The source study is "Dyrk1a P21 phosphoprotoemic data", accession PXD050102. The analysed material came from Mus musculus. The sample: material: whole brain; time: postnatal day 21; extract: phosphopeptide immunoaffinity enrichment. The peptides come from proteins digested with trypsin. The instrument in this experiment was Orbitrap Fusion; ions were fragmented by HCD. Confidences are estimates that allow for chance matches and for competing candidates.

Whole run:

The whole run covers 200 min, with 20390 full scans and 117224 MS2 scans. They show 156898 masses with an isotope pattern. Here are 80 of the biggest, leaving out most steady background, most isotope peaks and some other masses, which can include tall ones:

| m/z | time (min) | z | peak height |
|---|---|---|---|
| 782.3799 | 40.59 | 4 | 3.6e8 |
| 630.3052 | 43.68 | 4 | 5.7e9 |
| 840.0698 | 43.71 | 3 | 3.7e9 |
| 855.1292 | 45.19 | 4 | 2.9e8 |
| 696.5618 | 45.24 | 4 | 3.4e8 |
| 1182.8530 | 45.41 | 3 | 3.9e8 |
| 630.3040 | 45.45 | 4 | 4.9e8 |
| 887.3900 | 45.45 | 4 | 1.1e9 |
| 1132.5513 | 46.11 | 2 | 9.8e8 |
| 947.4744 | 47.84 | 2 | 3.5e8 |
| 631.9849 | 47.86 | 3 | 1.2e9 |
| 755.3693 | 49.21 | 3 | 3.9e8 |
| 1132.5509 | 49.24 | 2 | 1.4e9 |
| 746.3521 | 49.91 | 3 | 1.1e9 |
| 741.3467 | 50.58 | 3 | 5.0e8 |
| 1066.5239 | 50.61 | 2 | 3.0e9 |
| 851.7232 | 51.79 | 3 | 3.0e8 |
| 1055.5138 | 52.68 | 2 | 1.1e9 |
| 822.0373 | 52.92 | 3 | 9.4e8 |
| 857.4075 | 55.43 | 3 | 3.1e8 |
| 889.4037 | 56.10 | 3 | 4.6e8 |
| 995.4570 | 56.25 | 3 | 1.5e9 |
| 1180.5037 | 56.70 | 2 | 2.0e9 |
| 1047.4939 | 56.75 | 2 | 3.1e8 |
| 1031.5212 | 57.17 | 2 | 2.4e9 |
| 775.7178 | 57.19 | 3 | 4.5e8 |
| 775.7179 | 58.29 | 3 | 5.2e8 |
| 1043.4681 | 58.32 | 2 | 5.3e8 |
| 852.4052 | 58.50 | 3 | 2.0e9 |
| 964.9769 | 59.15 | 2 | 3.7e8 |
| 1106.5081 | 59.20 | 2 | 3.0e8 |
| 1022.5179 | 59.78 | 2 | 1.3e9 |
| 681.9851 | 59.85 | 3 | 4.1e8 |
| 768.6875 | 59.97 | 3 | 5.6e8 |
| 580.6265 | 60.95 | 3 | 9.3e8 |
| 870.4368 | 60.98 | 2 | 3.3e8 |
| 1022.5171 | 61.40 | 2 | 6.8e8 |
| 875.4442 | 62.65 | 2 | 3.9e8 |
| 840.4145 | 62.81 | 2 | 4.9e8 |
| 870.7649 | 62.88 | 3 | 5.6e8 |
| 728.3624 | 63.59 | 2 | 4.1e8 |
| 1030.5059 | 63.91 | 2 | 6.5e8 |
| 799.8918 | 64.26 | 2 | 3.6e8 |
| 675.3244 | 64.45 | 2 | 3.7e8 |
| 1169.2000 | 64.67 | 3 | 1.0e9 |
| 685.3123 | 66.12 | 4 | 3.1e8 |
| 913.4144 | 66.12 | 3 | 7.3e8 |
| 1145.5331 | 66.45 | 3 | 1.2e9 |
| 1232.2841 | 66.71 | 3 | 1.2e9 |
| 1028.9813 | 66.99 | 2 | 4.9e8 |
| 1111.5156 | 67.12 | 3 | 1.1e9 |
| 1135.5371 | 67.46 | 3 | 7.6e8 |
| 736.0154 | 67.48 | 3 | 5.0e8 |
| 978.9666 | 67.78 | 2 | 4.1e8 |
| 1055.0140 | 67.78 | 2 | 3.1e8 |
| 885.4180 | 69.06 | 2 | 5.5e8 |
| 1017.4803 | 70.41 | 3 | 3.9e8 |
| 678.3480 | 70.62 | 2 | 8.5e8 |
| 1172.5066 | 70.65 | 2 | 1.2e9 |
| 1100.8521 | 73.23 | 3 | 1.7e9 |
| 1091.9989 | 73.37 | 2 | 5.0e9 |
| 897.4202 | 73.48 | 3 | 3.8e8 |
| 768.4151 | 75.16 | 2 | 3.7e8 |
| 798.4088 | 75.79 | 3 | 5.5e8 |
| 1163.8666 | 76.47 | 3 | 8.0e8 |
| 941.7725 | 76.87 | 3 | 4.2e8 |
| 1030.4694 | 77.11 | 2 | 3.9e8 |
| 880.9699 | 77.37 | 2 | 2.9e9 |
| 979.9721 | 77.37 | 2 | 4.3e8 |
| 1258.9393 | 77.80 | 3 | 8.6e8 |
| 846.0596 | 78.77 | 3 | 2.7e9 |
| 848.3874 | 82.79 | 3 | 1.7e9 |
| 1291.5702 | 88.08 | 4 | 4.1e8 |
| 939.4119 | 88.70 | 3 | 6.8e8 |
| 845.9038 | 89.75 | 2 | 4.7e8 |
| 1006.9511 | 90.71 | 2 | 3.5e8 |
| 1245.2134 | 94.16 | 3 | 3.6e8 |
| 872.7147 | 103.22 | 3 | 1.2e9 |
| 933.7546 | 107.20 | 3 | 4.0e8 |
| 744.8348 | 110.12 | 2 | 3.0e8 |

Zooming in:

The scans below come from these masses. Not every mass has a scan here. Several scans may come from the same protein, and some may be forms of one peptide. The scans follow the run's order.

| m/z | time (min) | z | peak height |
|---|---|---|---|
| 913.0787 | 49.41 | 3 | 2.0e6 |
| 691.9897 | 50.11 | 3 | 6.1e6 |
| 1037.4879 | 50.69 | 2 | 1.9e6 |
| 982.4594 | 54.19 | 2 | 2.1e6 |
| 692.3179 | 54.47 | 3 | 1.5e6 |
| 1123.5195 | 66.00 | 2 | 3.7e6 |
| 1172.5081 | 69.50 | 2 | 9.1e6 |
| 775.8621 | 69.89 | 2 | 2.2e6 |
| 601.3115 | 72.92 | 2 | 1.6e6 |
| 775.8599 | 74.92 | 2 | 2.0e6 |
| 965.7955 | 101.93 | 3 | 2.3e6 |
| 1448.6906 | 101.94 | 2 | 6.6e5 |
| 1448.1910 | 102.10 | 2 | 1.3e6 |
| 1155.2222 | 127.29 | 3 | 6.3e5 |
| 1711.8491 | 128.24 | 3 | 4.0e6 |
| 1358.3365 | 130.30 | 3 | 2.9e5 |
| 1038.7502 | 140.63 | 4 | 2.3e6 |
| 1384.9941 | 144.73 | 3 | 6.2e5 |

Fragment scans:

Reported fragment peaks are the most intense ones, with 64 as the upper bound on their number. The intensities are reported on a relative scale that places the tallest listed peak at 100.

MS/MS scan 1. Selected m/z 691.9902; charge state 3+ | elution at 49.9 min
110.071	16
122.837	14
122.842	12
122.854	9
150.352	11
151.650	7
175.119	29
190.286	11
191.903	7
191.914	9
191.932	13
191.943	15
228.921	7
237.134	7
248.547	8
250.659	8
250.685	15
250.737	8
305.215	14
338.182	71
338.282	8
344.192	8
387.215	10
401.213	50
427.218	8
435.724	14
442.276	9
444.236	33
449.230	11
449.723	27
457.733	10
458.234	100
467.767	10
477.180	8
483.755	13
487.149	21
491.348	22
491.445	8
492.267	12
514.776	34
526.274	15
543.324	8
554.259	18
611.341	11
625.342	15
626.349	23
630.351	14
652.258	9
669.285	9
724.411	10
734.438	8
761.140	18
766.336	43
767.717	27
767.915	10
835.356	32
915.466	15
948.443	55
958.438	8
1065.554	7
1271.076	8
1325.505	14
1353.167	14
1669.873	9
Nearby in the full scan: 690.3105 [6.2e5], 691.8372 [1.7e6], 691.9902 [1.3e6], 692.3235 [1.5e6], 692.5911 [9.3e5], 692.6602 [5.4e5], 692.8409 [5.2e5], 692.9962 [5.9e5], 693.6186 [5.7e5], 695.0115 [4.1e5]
Peak identities: b6(2+) (458.234); y2 (338.182); y8-98 (948.443); b5(2+) (401.213); y6 (766.336); b7(2+) (514.776); y7-98 (835.356); y1 (175.119); b6-17(2+) (449.723); y4 (554.259); immonium H (110.071); b6 (915.466); b3 (630.351); whole tag (305.215); b6-18(2+) (449.230); y5 (669.285); y5-17 (652.258); b1 (442.276); b4(2+) (344.192); b2 (543.324)
Suggested sequence: (+304.21)-HTSGNNLIS(+79.97)PDTDYR (confidence 99%)

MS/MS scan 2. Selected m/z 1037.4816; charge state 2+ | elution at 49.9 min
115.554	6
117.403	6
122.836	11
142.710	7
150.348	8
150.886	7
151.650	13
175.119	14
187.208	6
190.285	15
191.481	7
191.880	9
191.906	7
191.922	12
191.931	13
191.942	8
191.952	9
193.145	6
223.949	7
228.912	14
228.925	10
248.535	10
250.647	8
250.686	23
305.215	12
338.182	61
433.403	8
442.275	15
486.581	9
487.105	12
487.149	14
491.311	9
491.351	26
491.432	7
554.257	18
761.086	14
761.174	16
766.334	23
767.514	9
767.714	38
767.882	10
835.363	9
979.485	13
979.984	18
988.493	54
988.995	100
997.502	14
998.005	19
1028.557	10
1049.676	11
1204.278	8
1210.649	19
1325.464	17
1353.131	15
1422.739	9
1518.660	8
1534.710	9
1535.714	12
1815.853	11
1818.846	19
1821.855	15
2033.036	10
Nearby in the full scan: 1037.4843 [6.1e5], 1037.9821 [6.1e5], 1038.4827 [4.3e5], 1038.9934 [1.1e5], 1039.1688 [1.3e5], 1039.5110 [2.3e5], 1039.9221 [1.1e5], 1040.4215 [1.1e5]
Same neutral mass as scan 1, at another charge and at about the same time. The peaks in common include scan 1's b1, y1, y2, y4 and y6.
Peak identities: precursor-98(2+) 13C (988.995); y2 (338.182); precursor-98(2+) (988.493); y6 (766.334); b9-98 (1210.649); y4 (554.257); b1 (442.275); y1 (175.119); whole tag (305.215); y14-98 13C (1535.714); b7 (1028.557); y7-98 (835.363); y14-98 (1534.710); b11-98 (1422.739)
Suggested sequence: (+304.21)-HTSGNNLIS(+79.97)PDTDYR (confidence 98%)

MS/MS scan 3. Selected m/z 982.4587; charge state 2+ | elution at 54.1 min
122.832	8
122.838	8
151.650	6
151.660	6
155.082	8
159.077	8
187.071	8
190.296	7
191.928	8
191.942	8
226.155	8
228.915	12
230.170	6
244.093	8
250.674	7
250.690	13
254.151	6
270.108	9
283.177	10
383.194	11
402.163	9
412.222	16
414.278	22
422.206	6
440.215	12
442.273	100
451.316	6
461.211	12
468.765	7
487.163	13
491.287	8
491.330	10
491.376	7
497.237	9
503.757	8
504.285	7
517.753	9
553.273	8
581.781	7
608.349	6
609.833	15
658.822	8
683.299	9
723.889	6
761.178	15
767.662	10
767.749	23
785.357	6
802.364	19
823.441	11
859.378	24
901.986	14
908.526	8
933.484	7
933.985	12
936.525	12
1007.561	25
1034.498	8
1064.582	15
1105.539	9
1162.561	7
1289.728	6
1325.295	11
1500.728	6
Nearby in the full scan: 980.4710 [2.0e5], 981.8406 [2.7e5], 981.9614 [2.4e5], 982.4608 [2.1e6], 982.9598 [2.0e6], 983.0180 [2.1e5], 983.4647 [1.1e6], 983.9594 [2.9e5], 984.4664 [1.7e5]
Peak identities: b1 (442.273); b7-98 (1007.561); y10 (859.378); a1 (414.278); y9 (802.364); b8-98 (1064.582); b10-98(2+) (609.833); internal PGVEG (440.215); precursor-98(2+) 13C (933.985); b6-98 (936.525); b5-98 (823.441); internal PGVE (383.194); b7 (1105.539); y5-18 (402.163); internal PGVEGG (497.237); b10(2+) (658.822); b6 (1034.498); y2-18 (159.077); internal EGG (244.093); internal EG (187.071); internal GP (155.082); precursor-98(2+) (933.484); b8(2+) (581.781); b8 (1162.561); b12-98(2+) (723.889); internal PGV (254.151); b3-98 (608.349)
Suggested sequence: (+304.21)-HPS(+79.97)SQLAGPGVEGGEGT (confidence 55%) or (+304.21)-HPSS(+79.97)QLAGPGVEGGEGT (confidence 40%)
The doubt is over which residue is modified.

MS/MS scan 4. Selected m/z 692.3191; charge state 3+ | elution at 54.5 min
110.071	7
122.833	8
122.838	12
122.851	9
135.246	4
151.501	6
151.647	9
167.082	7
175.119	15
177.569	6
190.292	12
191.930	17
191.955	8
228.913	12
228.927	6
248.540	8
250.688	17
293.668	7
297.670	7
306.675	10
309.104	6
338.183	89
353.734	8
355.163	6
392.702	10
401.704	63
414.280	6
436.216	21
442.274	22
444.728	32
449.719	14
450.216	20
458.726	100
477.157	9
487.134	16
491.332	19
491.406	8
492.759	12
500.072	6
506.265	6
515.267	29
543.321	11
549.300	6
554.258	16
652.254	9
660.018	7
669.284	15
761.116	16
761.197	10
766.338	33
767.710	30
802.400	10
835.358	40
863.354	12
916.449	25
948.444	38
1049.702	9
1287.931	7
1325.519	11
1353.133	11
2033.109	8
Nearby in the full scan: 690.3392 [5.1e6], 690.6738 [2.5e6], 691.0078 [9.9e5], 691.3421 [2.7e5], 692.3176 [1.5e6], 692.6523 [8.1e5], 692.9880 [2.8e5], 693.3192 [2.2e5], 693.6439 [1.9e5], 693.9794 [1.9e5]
Compared with scan 1, this peptide measures about 0.99 Da heavier. The peaks in common include scan 1's b1, b2, y1, y2, y4, y5 and y6.
Peak identities: y2 (338.183); y7-18 (835.358); y8-18 (948.444); y6 (766.338); b1 (442.274); y4 (554.258); y1 (175.119); y5 (669.284); b6-98(2+) (449.719); b2 (543.321); b3-98(2+) (306.675); b5-98(2+) (392.702); y5-17 (652.254); immonium H (110.071); a1 (414.280); b7-98(2+) (506.265)
Suggested sequence: (+304.21)-HTS(+79.97)GN(+0.98)NLISPDTDYR (confidence 75%) or (+304.21)-HTS(+79.97)GNN(+0.98)LISPDTDYR (confidence 10%)

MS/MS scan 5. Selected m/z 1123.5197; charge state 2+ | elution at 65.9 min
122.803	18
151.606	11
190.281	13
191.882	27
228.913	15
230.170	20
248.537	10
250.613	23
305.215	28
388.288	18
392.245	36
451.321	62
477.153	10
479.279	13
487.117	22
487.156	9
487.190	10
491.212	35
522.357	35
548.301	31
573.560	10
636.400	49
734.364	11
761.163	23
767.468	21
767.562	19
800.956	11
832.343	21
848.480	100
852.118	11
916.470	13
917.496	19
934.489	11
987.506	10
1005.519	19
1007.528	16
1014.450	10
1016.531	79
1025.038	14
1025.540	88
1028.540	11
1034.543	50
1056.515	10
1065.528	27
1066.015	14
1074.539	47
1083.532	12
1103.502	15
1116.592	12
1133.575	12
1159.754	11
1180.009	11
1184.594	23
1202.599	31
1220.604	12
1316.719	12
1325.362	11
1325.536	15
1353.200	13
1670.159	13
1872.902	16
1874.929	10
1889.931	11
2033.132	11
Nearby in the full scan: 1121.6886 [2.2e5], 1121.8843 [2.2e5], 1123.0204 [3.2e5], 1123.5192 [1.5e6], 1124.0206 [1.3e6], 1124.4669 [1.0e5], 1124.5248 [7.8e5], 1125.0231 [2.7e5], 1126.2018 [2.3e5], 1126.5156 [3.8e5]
Peak identities: y5 (848.480); y1 (451.321); y3 (636.400); b1 (392.245); y2 (522.357); b3-98 (548.301); whole tag (305.215); b5 (832.343); y6-98 (917.496); b8-98 (1005.519); b8 (1103.502); b2 (479.279); y8-98 (1116.592); b9-98 (1133.575); y10-98 (1316.719); b5-98 (734.364); b7-98 (934.489); b7-18 (1014.450)
Suggested sequence: (+304.21)-SSS(+79.97)GESLAQS(+79.97)PDNAK(+304.21) (confidence 98%)

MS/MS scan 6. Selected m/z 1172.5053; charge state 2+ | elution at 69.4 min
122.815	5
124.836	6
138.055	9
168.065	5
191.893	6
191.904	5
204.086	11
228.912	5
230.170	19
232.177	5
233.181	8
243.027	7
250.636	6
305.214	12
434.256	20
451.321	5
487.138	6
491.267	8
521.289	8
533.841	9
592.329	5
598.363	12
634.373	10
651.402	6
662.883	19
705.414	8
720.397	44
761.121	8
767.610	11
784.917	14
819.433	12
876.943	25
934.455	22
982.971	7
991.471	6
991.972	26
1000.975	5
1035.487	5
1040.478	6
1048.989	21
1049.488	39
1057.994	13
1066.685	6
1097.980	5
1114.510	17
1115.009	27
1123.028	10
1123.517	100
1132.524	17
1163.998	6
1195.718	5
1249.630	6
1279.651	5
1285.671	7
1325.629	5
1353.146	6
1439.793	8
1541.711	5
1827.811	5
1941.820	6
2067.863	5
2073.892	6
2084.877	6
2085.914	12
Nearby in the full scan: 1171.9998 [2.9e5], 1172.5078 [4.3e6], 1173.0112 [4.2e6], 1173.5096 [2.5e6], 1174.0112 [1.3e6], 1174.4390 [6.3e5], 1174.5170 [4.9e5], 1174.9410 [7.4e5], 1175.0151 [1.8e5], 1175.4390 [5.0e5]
Peak identities: precursor-98(2+) (1123.517); b7(2+) (720.397); b13-98(2+) 13C (1049.488); b12-98(2+) (991.972); b10-98(2+) (876.943); b11-98(2+) (934.455); b13-98(2+) (1048.989); b1 (434.256); b8(2+) (784.917); b9-98(2+) (819.433); whole tag (305.214); b3 (634.373); b2 (521.289); b7 (1439.793); b4 (1066.685); precursor-17(2+) (1163.998); b13(2+) (1097.980); b5 (1195.718)
Suggested sequence: (+304.21)-ESLK(+304.21)EEDES(+79.97)DDDNM (confidence 99%)

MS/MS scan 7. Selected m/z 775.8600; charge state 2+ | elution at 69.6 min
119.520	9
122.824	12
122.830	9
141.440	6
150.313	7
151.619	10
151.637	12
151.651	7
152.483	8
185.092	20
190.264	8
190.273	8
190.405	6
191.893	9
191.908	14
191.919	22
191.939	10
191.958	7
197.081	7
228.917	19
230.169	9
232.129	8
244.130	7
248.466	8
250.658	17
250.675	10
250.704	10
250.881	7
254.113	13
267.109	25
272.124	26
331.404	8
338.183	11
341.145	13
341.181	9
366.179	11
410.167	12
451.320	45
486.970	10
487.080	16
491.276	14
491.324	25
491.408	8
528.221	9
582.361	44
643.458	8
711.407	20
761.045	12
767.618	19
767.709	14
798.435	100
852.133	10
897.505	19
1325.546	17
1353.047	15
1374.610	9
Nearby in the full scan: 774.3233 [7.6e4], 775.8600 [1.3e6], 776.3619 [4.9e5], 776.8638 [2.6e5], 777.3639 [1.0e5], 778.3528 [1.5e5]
Peak identities: y4 (798.435); y1 (451.320); y2 (582.361); b3 (272.124); b2 (185.092); y3 (711.407); y5 (897.505); b3-18 (254.113); b4-98 (341.145); a3 (244.130)
Suggested sequence: (+42.01)-AASS(+79.97)SQVSEMK(+304.21) (confidence 60%) or (+42.01)-AASSS(+79.97)QVSEMK(+304.21) (confidence 20%) or (+42.01)-AAS(+79.97)SSQVSEMK(+304.21) (confidence 15%)
The doubt is over which residue is modified.

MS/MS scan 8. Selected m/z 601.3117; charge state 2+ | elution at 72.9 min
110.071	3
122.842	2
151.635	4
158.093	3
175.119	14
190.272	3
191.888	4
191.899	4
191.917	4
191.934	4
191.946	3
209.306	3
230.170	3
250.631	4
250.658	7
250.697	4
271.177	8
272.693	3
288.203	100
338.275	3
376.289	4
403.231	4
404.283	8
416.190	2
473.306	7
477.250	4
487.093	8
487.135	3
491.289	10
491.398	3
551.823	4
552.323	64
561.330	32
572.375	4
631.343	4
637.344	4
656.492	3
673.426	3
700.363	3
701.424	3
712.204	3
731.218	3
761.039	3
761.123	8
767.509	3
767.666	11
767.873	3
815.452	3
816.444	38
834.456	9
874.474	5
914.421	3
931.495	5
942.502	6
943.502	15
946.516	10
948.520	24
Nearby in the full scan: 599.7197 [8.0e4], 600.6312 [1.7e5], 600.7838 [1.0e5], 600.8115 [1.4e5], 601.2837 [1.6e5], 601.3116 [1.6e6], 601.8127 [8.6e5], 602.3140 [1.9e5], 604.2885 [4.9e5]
Peak identities: none made
Suggested sequence: unassigned

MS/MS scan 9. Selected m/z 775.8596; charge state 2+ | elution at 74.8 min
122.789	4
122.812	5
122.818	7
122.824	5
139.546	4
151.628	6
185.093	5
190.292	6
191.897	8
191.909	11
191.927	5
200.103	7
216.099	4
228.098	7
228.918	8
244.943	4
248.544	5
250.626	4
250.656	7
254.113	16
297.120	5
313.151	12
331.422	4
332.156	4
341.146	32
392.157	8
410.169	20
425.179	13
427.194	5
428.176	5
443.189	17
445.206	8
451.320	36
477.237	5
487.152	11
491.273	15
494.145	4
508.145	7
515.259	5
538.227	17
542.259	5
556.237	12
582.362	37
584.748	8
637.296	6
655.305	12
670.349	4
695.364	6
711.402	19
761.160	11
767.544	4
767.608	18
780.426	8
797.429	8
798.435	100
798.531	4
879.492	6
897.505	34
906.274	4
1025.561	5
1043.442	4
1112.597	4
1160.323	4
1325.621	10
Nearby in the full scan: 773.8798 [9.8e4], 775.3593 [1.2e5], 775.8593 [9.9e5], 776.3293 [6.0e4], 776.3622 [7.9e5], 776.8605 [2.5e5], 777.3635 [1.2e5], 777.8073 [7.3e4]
Peak identities: y4 (798.435); y2 (582.362); y1 (451.320); y5 (897.505); b4-98 (341.146); y3 (711.402); b3-98 (254.113); b7-98 (655.305); b6-98 (556.237); y4-18 (780.426); b5-18 (508.145); y5-18 (879.492); b2 (185.093); b5-98 (428.176); y6 (1025.561); y10-98(2+) (670.349); y7 (1112.597); internal SQ (216.099)
Suggested sequence: (+42.01)-AAS(+79.97)SSQVSEMK(+304.21) (confidence 85%) or (+42.01)-AASS(+79.97)SQVSEMK(+304.21) (confidence 15%)
The doubt is over which residue is modified.

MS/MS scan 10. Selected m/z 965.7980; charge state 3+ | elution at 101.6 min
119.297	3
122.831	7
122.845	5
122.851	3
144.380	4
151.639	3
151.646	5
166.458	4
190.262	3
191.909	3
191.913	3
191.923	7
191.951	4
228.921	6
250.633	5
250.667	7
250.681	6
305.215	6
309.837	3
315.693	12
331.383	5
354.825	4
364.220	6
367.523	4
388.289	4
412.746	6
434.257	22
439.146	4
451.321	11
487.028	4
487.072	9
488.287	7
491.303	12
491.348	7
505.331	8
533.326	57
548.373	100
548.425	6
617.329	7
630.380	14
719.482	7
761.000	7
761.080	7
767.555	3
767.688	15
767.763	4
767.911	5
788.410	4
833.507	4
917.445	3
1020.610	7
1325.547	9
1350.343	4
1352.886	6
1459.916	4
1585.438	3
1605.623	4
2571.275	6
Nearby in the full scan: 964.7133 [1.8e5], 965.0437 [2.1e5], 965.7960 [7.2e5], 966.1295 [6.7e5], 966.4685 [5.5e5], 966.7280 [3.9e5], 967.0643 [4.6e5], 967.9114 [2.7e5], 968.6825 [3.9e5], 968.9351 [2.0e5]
Peak identities: y2 (548.373); b2 (533.326); b1 (434.257); b3 (630.380); y1 (451.321); a2 (505.331); b7 (1020.610); internal PPPPV (488.287); internal PPPPVE (617.329); whole tag (305.215); y5 (833.507)
Suggested sequence: (+304.21)-EVPPPPVEES(+79.97)EEEDDDGLPK(+304.21) (confidence 90%)

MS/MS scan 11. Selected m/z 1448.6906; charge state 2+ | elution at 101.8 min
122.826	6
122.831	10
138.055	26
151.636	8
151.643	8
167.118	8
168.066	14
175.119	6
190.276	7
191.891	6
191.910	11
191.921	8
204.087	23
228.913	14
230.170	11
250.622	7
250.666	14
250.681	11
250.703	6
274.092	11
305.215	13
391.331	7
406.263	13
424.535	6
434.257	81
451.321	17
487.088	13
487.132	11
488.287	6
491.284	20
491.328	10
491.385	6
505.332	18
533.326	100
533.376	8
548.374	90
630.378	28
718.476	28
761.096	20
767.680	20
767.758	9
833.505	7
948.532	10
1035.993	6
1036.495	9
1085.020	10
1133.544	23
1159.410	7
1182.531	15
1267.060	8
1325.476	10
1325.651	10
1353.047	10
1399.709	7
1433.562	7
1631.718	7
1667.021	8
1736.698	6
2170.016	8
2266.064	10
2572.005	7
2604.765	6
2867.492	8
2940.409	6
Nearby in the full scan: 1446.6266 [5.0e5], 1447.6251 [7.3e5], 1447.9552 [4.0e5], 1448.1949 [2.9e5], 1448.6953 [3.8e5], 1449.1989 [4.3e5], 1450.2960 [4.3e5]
Peak identities: b2 (533.326); y2 (548.374); b1 (434.257); y4 (718.476); b3 (630.378); a2 (505.332); y1 (451.321); whole tag (305.215); a1 (406.263); y6 (948.532); y16-98(2+) 13C (1036.495); y5 (833.505); y16-98(2+) (1035.993); internal PPPPV (488.287)
Suggested sequence: (+304.21)-EVPPPPVEES(+79.97)EEEDDDGLPK(+304.21) isolated at M+1 (confidence 90%)

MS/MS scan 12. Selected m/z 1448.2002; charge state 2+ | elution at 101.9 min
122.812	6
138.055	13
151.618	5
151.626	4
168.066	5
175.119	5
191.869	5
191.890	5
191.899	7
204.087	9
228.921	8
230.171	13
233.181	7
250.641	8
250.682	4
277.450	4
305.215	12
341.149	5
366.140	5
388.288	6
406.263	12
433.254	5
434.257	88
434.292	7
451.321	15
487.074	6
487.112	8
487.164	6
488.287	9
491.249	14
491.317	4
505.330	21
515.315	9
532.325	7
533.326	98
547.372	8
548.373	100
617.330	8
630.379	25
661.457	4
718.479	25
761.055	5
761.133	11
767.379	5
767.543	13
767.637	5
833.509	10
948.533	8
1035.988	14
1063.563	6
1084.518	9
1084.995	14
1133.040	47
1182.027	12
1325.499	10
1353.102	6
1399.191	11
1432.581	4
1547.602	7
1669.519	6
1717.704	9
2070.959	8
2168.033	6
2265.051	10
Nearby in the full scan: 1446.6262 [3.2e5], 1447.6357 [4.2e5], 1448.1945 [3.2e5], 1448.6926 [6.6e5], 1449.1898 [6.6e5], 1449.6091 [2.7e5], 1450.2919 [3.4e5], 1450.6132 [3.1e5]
The same neutral mass as scan 10, at another charge and at about the same time. Shared peaks include scan 10's b1, b2, b3, y1, y2 and y5.
Peak identities: y2 (548.373); b2 (533.326); b1 (434.257); y18-98(2+) (1133.040); y4 (718.479); b3 (630.379); a2 (505.330); y1 (451.321); y16-98(2+) (1035.988); y18(2+) (1182.027); whole tag (305.215); a1 (406.263); precursor-98(2+) (1399.191); y5 (833.509); y17-98(2+) (1084.518); internal PPPPV (488.287); b2-18 (515.315); internal PPPPVE (617.330); y16-98 (2070.959); y6 (948.533); y1-17 (434.292); y7 (1063.563); y17-98 (2168.033); y3 (661.457)
Suggested sequence: (+304.21)-EVPPPPVEES(+79.97)EEEDDDGLPK(+304.21) (confidence 99%)

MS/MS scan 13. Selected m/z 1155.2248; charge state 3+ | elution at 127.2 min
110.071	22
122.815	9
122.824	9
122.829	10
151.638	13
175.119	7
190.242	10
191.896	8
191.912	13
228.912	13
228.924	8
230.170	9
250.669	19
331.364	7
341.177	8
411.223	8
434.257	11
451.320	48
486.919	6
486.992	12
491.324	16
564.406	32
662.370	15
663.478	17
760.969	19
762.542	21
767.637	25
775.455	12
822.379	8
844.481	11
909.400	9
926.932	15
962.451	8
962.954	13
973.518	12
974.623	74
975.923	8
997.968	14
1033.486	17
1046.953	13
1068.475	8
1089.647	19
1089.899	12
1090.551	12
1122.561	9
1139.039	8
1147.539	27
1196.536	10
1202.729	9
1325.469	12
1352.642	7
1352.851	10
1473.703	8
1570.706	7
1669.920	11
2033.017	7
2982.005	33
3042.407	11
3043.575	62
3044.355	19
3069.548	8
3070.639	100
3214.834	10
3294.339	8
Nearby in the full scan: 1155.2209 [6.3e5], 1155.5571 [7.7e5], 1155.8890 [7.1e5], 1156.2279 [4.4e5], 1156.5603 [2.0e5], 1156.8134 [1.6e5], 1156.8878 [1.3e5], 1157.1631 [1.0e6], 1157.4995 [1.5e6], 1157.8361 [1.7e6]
Peak identities: y6 (974.623); y1 (451.320); y2 (564.406); immonium H (110.071); y4 (762.542); y7 (1089.647); y3 (663.478); b3 (662.370); b16-98(2+) (1046.953); b4 (775.455); b6-98 (973.518); b5-98 (844.481); b1 (434.257); b19-98(2+) (1196.536); y8 (1202.729); precursor-98(3+) (1122.561); internal PDVV (411.223); b14-98(2+) (975.923)
Suggested sequence: (+304.21)-EEVLS(+79.97)ES(+79.97)ETEAHQDAAALDPDVVIK(+304.21) (confidence 65%) or (+304.21)-EEVLS(+79.97)ESET(+79.97)EAHQDAAALDPDVVIK(+304.21) (confidence 25%) or (+304.21)-EEVLSES(+79.97)ET(+79.97)EAHQDAAALDPDVVIK(+304.21) (confidence 10%)
The doubt is over which residue is modified.

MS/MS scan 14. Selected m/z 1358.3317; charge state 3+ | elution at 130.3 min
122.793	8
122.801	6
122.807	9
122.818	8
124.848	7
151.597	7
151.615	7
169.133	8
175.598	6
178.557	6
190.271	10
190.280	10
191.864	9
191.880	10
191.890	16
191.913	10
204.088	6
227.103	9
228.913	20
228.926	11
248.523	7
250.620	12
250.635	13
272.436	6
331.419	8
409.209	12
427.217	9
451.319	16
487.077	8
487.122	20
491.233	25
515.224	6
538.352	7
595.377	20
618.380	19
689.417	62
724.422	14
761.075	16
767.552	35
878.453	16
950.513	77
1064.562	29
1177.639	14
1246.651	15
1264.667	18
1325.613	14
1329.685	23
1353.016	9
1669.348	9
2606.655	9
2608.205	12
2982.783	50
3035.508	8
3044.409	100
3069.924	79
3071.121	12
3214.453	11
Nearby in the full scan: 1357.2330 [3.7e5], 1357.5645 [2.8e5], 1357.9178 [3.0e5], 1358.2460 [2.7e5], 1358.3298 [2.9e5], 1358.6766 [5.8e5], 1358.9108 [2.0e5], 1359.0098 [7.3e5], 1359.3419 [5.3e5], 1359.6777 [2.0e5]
Peak identities: y6 (950.513); b4 (689.417); y7 (1064.562); b10-98 (1329.685); y3 (595.377); b3 (618.380); y9 (1264.667); y1 (451.319); b9 (1246.651); y8 (1177.639); y4 (724.422); internal PVET (427.217); y2 (538.352)
Suggested sequence: (+304.21)-AELAPETTET(+79.97)PVETPETVQATDLSLNPEEGSK(+304.21) isolated at M+1 (confidence 50%) or (+304.21)-AELAPETTETPVET(+79.97)PETVQATDLSLNPEEGSK(+304.21) isolated at M+1 (confidence 20%) or (+304.21)-AELAPETTET(+79.97)PVETPETVQ(+0.98)ATDLSLNPEEGSK(+304.21) (confidence 15%)

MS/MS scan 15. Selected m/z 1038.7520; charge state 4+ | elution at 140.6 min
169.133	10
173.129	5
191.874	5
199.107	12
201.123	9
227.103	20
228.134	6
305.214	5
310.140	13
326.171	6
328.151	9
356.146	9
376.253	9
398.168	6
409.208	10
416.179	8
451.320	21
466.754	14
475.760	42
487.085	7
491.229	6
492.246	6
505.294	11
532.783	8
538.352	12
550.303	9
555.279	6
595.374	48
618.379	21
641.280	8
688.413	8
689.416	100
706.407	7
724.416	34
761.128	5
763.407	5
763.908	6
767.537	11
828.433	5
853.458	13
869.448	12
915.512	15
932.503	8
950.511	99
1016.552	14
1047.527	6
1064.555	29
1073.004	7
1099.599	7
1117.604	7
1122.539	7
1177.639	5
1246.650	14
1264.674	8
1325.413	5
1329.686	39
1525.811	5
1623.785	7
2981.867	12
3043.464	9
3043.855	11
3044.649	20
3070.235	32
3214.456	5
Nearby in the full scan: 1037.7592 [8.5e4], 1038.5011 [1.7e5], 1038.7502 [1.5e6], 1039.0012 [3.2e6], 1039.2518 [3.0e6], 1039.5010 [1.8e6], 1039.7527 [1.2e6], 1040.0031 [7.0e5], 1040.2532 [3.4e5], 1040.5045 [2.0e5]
Peak identities: b4 (689.416); y6 (950.511); y3 (595.374); y6(2+) (475.760); b10-98 (1329.686); y4 (724.416); y7 (1064.555); b3 (618.379); y1 (451.320); internal PE (227.103); b6 (915.512); b7 (1016.552); b9 (1246.650); y6-18(2+) (466.754); internal PET-18 (310.140); y5 (853.458); y2 (538.352); internal PE-28 (199.107); b2 (505.294); internal PET (328.151); internal PEE (356.146); b1 (376.253); internal TV (201.123); y6-18 (932.503); internal QATD (416.179); y9 (1264.674); y7(2+) (532.783); b12 (1623.785); b8 (1117.604); y4-18 (706.407); b8-18 (1099.599); internal VQ (228.134); internal PVE (326.171); internal PETVQ (555.279); y7-17 (1047.527); internal TV-28 (173.129); y8 (1177.639); whole tag (305.214); b12-98 (1525.811)
Suggested sequence: (+304.21)-AELAPETTET(+79.97)PVET(+79.97)PETVQATDLSLNPEEGSK(+304.21) (confidence 65%) or (+304.21)-AELAPETTET(+79.97)PVETPET(+79.97)VQATDLSLNPEEGSK(+304.21) (confidence 15%) or (+304.21)-AELAPETTET(+79.97)PVETPETVQAT(+79.97)DLSLNPEEGSK(+304.21) (confidence 15%)
The doubt is over which residue is modified.

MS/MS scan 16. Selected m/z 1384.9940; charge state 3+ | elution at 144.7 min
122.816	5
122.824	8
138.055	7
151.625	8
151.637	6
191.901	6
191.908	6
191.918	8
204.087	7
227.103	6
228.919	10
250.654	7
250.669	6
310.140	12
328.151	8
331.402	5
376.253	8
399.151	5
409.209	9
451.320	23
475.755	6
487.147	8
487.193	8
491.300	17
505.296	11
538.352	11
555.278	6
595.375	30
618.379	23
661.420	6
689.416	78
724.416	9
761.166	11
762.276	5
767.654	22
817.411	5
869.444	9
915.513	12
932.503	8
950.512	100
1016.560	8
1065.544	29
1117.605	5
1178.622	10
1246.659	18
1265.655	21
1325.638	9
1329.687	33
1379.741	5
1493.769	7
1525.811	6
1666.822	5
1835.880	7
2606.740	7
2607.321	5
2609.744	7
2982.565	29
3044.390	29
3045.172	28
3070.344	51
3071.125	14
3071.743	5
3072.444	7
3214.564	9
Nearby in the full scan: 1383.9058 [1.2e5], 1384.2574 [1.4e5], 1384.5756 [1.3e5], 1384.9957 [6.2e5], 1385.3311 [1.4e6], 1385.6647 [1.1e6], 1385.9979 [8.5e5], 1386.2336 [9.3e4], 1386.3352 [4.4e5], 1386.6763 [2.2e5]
Peak identities: y6 (950.512); b4 (689.416); b10-98 (1329.687); y3 (595.375); y7 (1065.544); b3 (618.379); y1 (451.320); y9 (1265.655); b9 (1246.659); b6 (915.513); internal PET-18 (310.140); y2 (538.352); b2 (505.296); y8 (1178.622); y4 (724.416); y6-18 (932.503); b7 (1016.560); internal PET (328.151); b1 (376.253); y11 (1493.769); b14-98 (1835.880); internal PETVQ (555.278); b12-98 (1525.811); a4 (661.420); internal PE (227.103); y6(2+) (475.755); b8 (1117.605)
Suggested sequence: (+304.21)-AELAPETTET(+79.97)PVET(+79.97)PETVQATDLSLN(+0.98)PEEGSK(+304.21) (confidence 90%)

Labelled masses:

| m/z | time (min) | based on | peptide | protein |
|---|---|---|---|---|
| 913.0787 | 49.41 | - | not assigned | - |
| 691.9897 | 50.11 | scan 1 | (+304.21)-HTSGNNLIS(+79.97)PDTDYR | Ccser2 |
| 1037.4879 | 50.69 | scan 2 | (+304.21)-HTSGNNLIS(+79.97)PDTDYR | Ccser2 |
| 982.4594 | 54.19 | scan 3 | (+304.21)-HPS(+79.97)SQLAGPGVEGGEGT (site uncertain) | Prrt2 |
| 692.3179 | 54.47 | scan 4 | (+304.21)-HTS(+79.97)GN(+0.98)NLISPDTDYR (uncertain) | Ccser2 |
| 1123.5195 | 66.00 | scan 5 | (+304.21)-SSS(+79.97)GESLAQS(+79.97)PDNAK(+304.21) | Ccser2 |
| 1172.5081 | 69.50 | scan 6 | (+304.21)-ESLK(+304.21)EEDES(+79.97)DDDNM | Psma3 |
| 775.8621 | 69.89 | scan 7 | (+42.01)-AASS(+79.97)SQVSEMK(+304.21) (site uncertain) | Prrt2 |
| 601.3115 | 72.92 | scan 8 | not assigned | - |
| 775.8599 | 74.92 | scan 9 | (+42.01)-AAS(+79.97)SSQVSEMK(+304.21) (site uncertain) | Prrt2 |
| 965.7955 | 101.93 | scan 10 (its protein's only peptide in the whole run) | (+304.21)-EVPPPPVEES(+79.97)EEEDDDGLPK(+304.21) | Antxr1 (rests on one peptide) |
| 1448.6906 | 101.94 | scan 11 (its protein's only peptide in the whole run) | (+304.21)-EVPPPPVEES(+79.97)EEEDDDGLPK(+304.21) isolated at M+1 | Antxr1 (rests on one peptide) |
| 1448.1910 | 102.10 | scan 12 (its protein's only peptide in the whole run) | (+304.21)-EVPPPPVEES(+79.97)EEEDDDGLPK(+304.21) | Antxr1 (rests on one peptide) |
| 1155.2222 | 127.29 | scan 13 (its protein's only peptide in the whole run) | (+304.21)-EEVLS(+79.97)ES(+79.97)ETEAHQDAAALDPDVVIK(+304.21) (site uncertain) | Anapc4 (rests on one peptide) |
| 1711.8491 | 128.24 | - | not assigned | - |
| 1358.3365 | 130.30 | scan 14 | (+304.21)-AELAPETTET(+79.97)PVETPETVQATDLSLNPEEGSK(+304.21) isolated at M+1 (modification uncertain) | Prrt2 |
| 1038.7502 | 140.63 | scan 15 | (+304.21)-AELAPETTET(+79.97)PVET(+79.97)PETVQATDLSLNPEEGSK(+304.21) (site uncertain) | Prrt2 |
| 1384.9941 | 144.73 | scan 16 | (+304.21)-AELAPETTET(+79.97)PVET(+79.97)PETVQATDLSLN(+0.98)PEEGSK(+304.21) | Prrt2 |

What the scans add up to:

- Scans 1, 2, 4 and 5: 2 peptides of Serine-rich coiled-coil domain-containing protein 2 (Ccser2, Q3UHI0). These scans cover residues 196-210 and 479-493 of its 833 residues.
- Scans 3, 7, 9, 14, 15 and 16: 3 peptides of Proline-rich transmembrane protein 2 (Prrt2, E9PUL5). These scans cover residues 2-12, 65-96 and 252-268 of its 346 residues.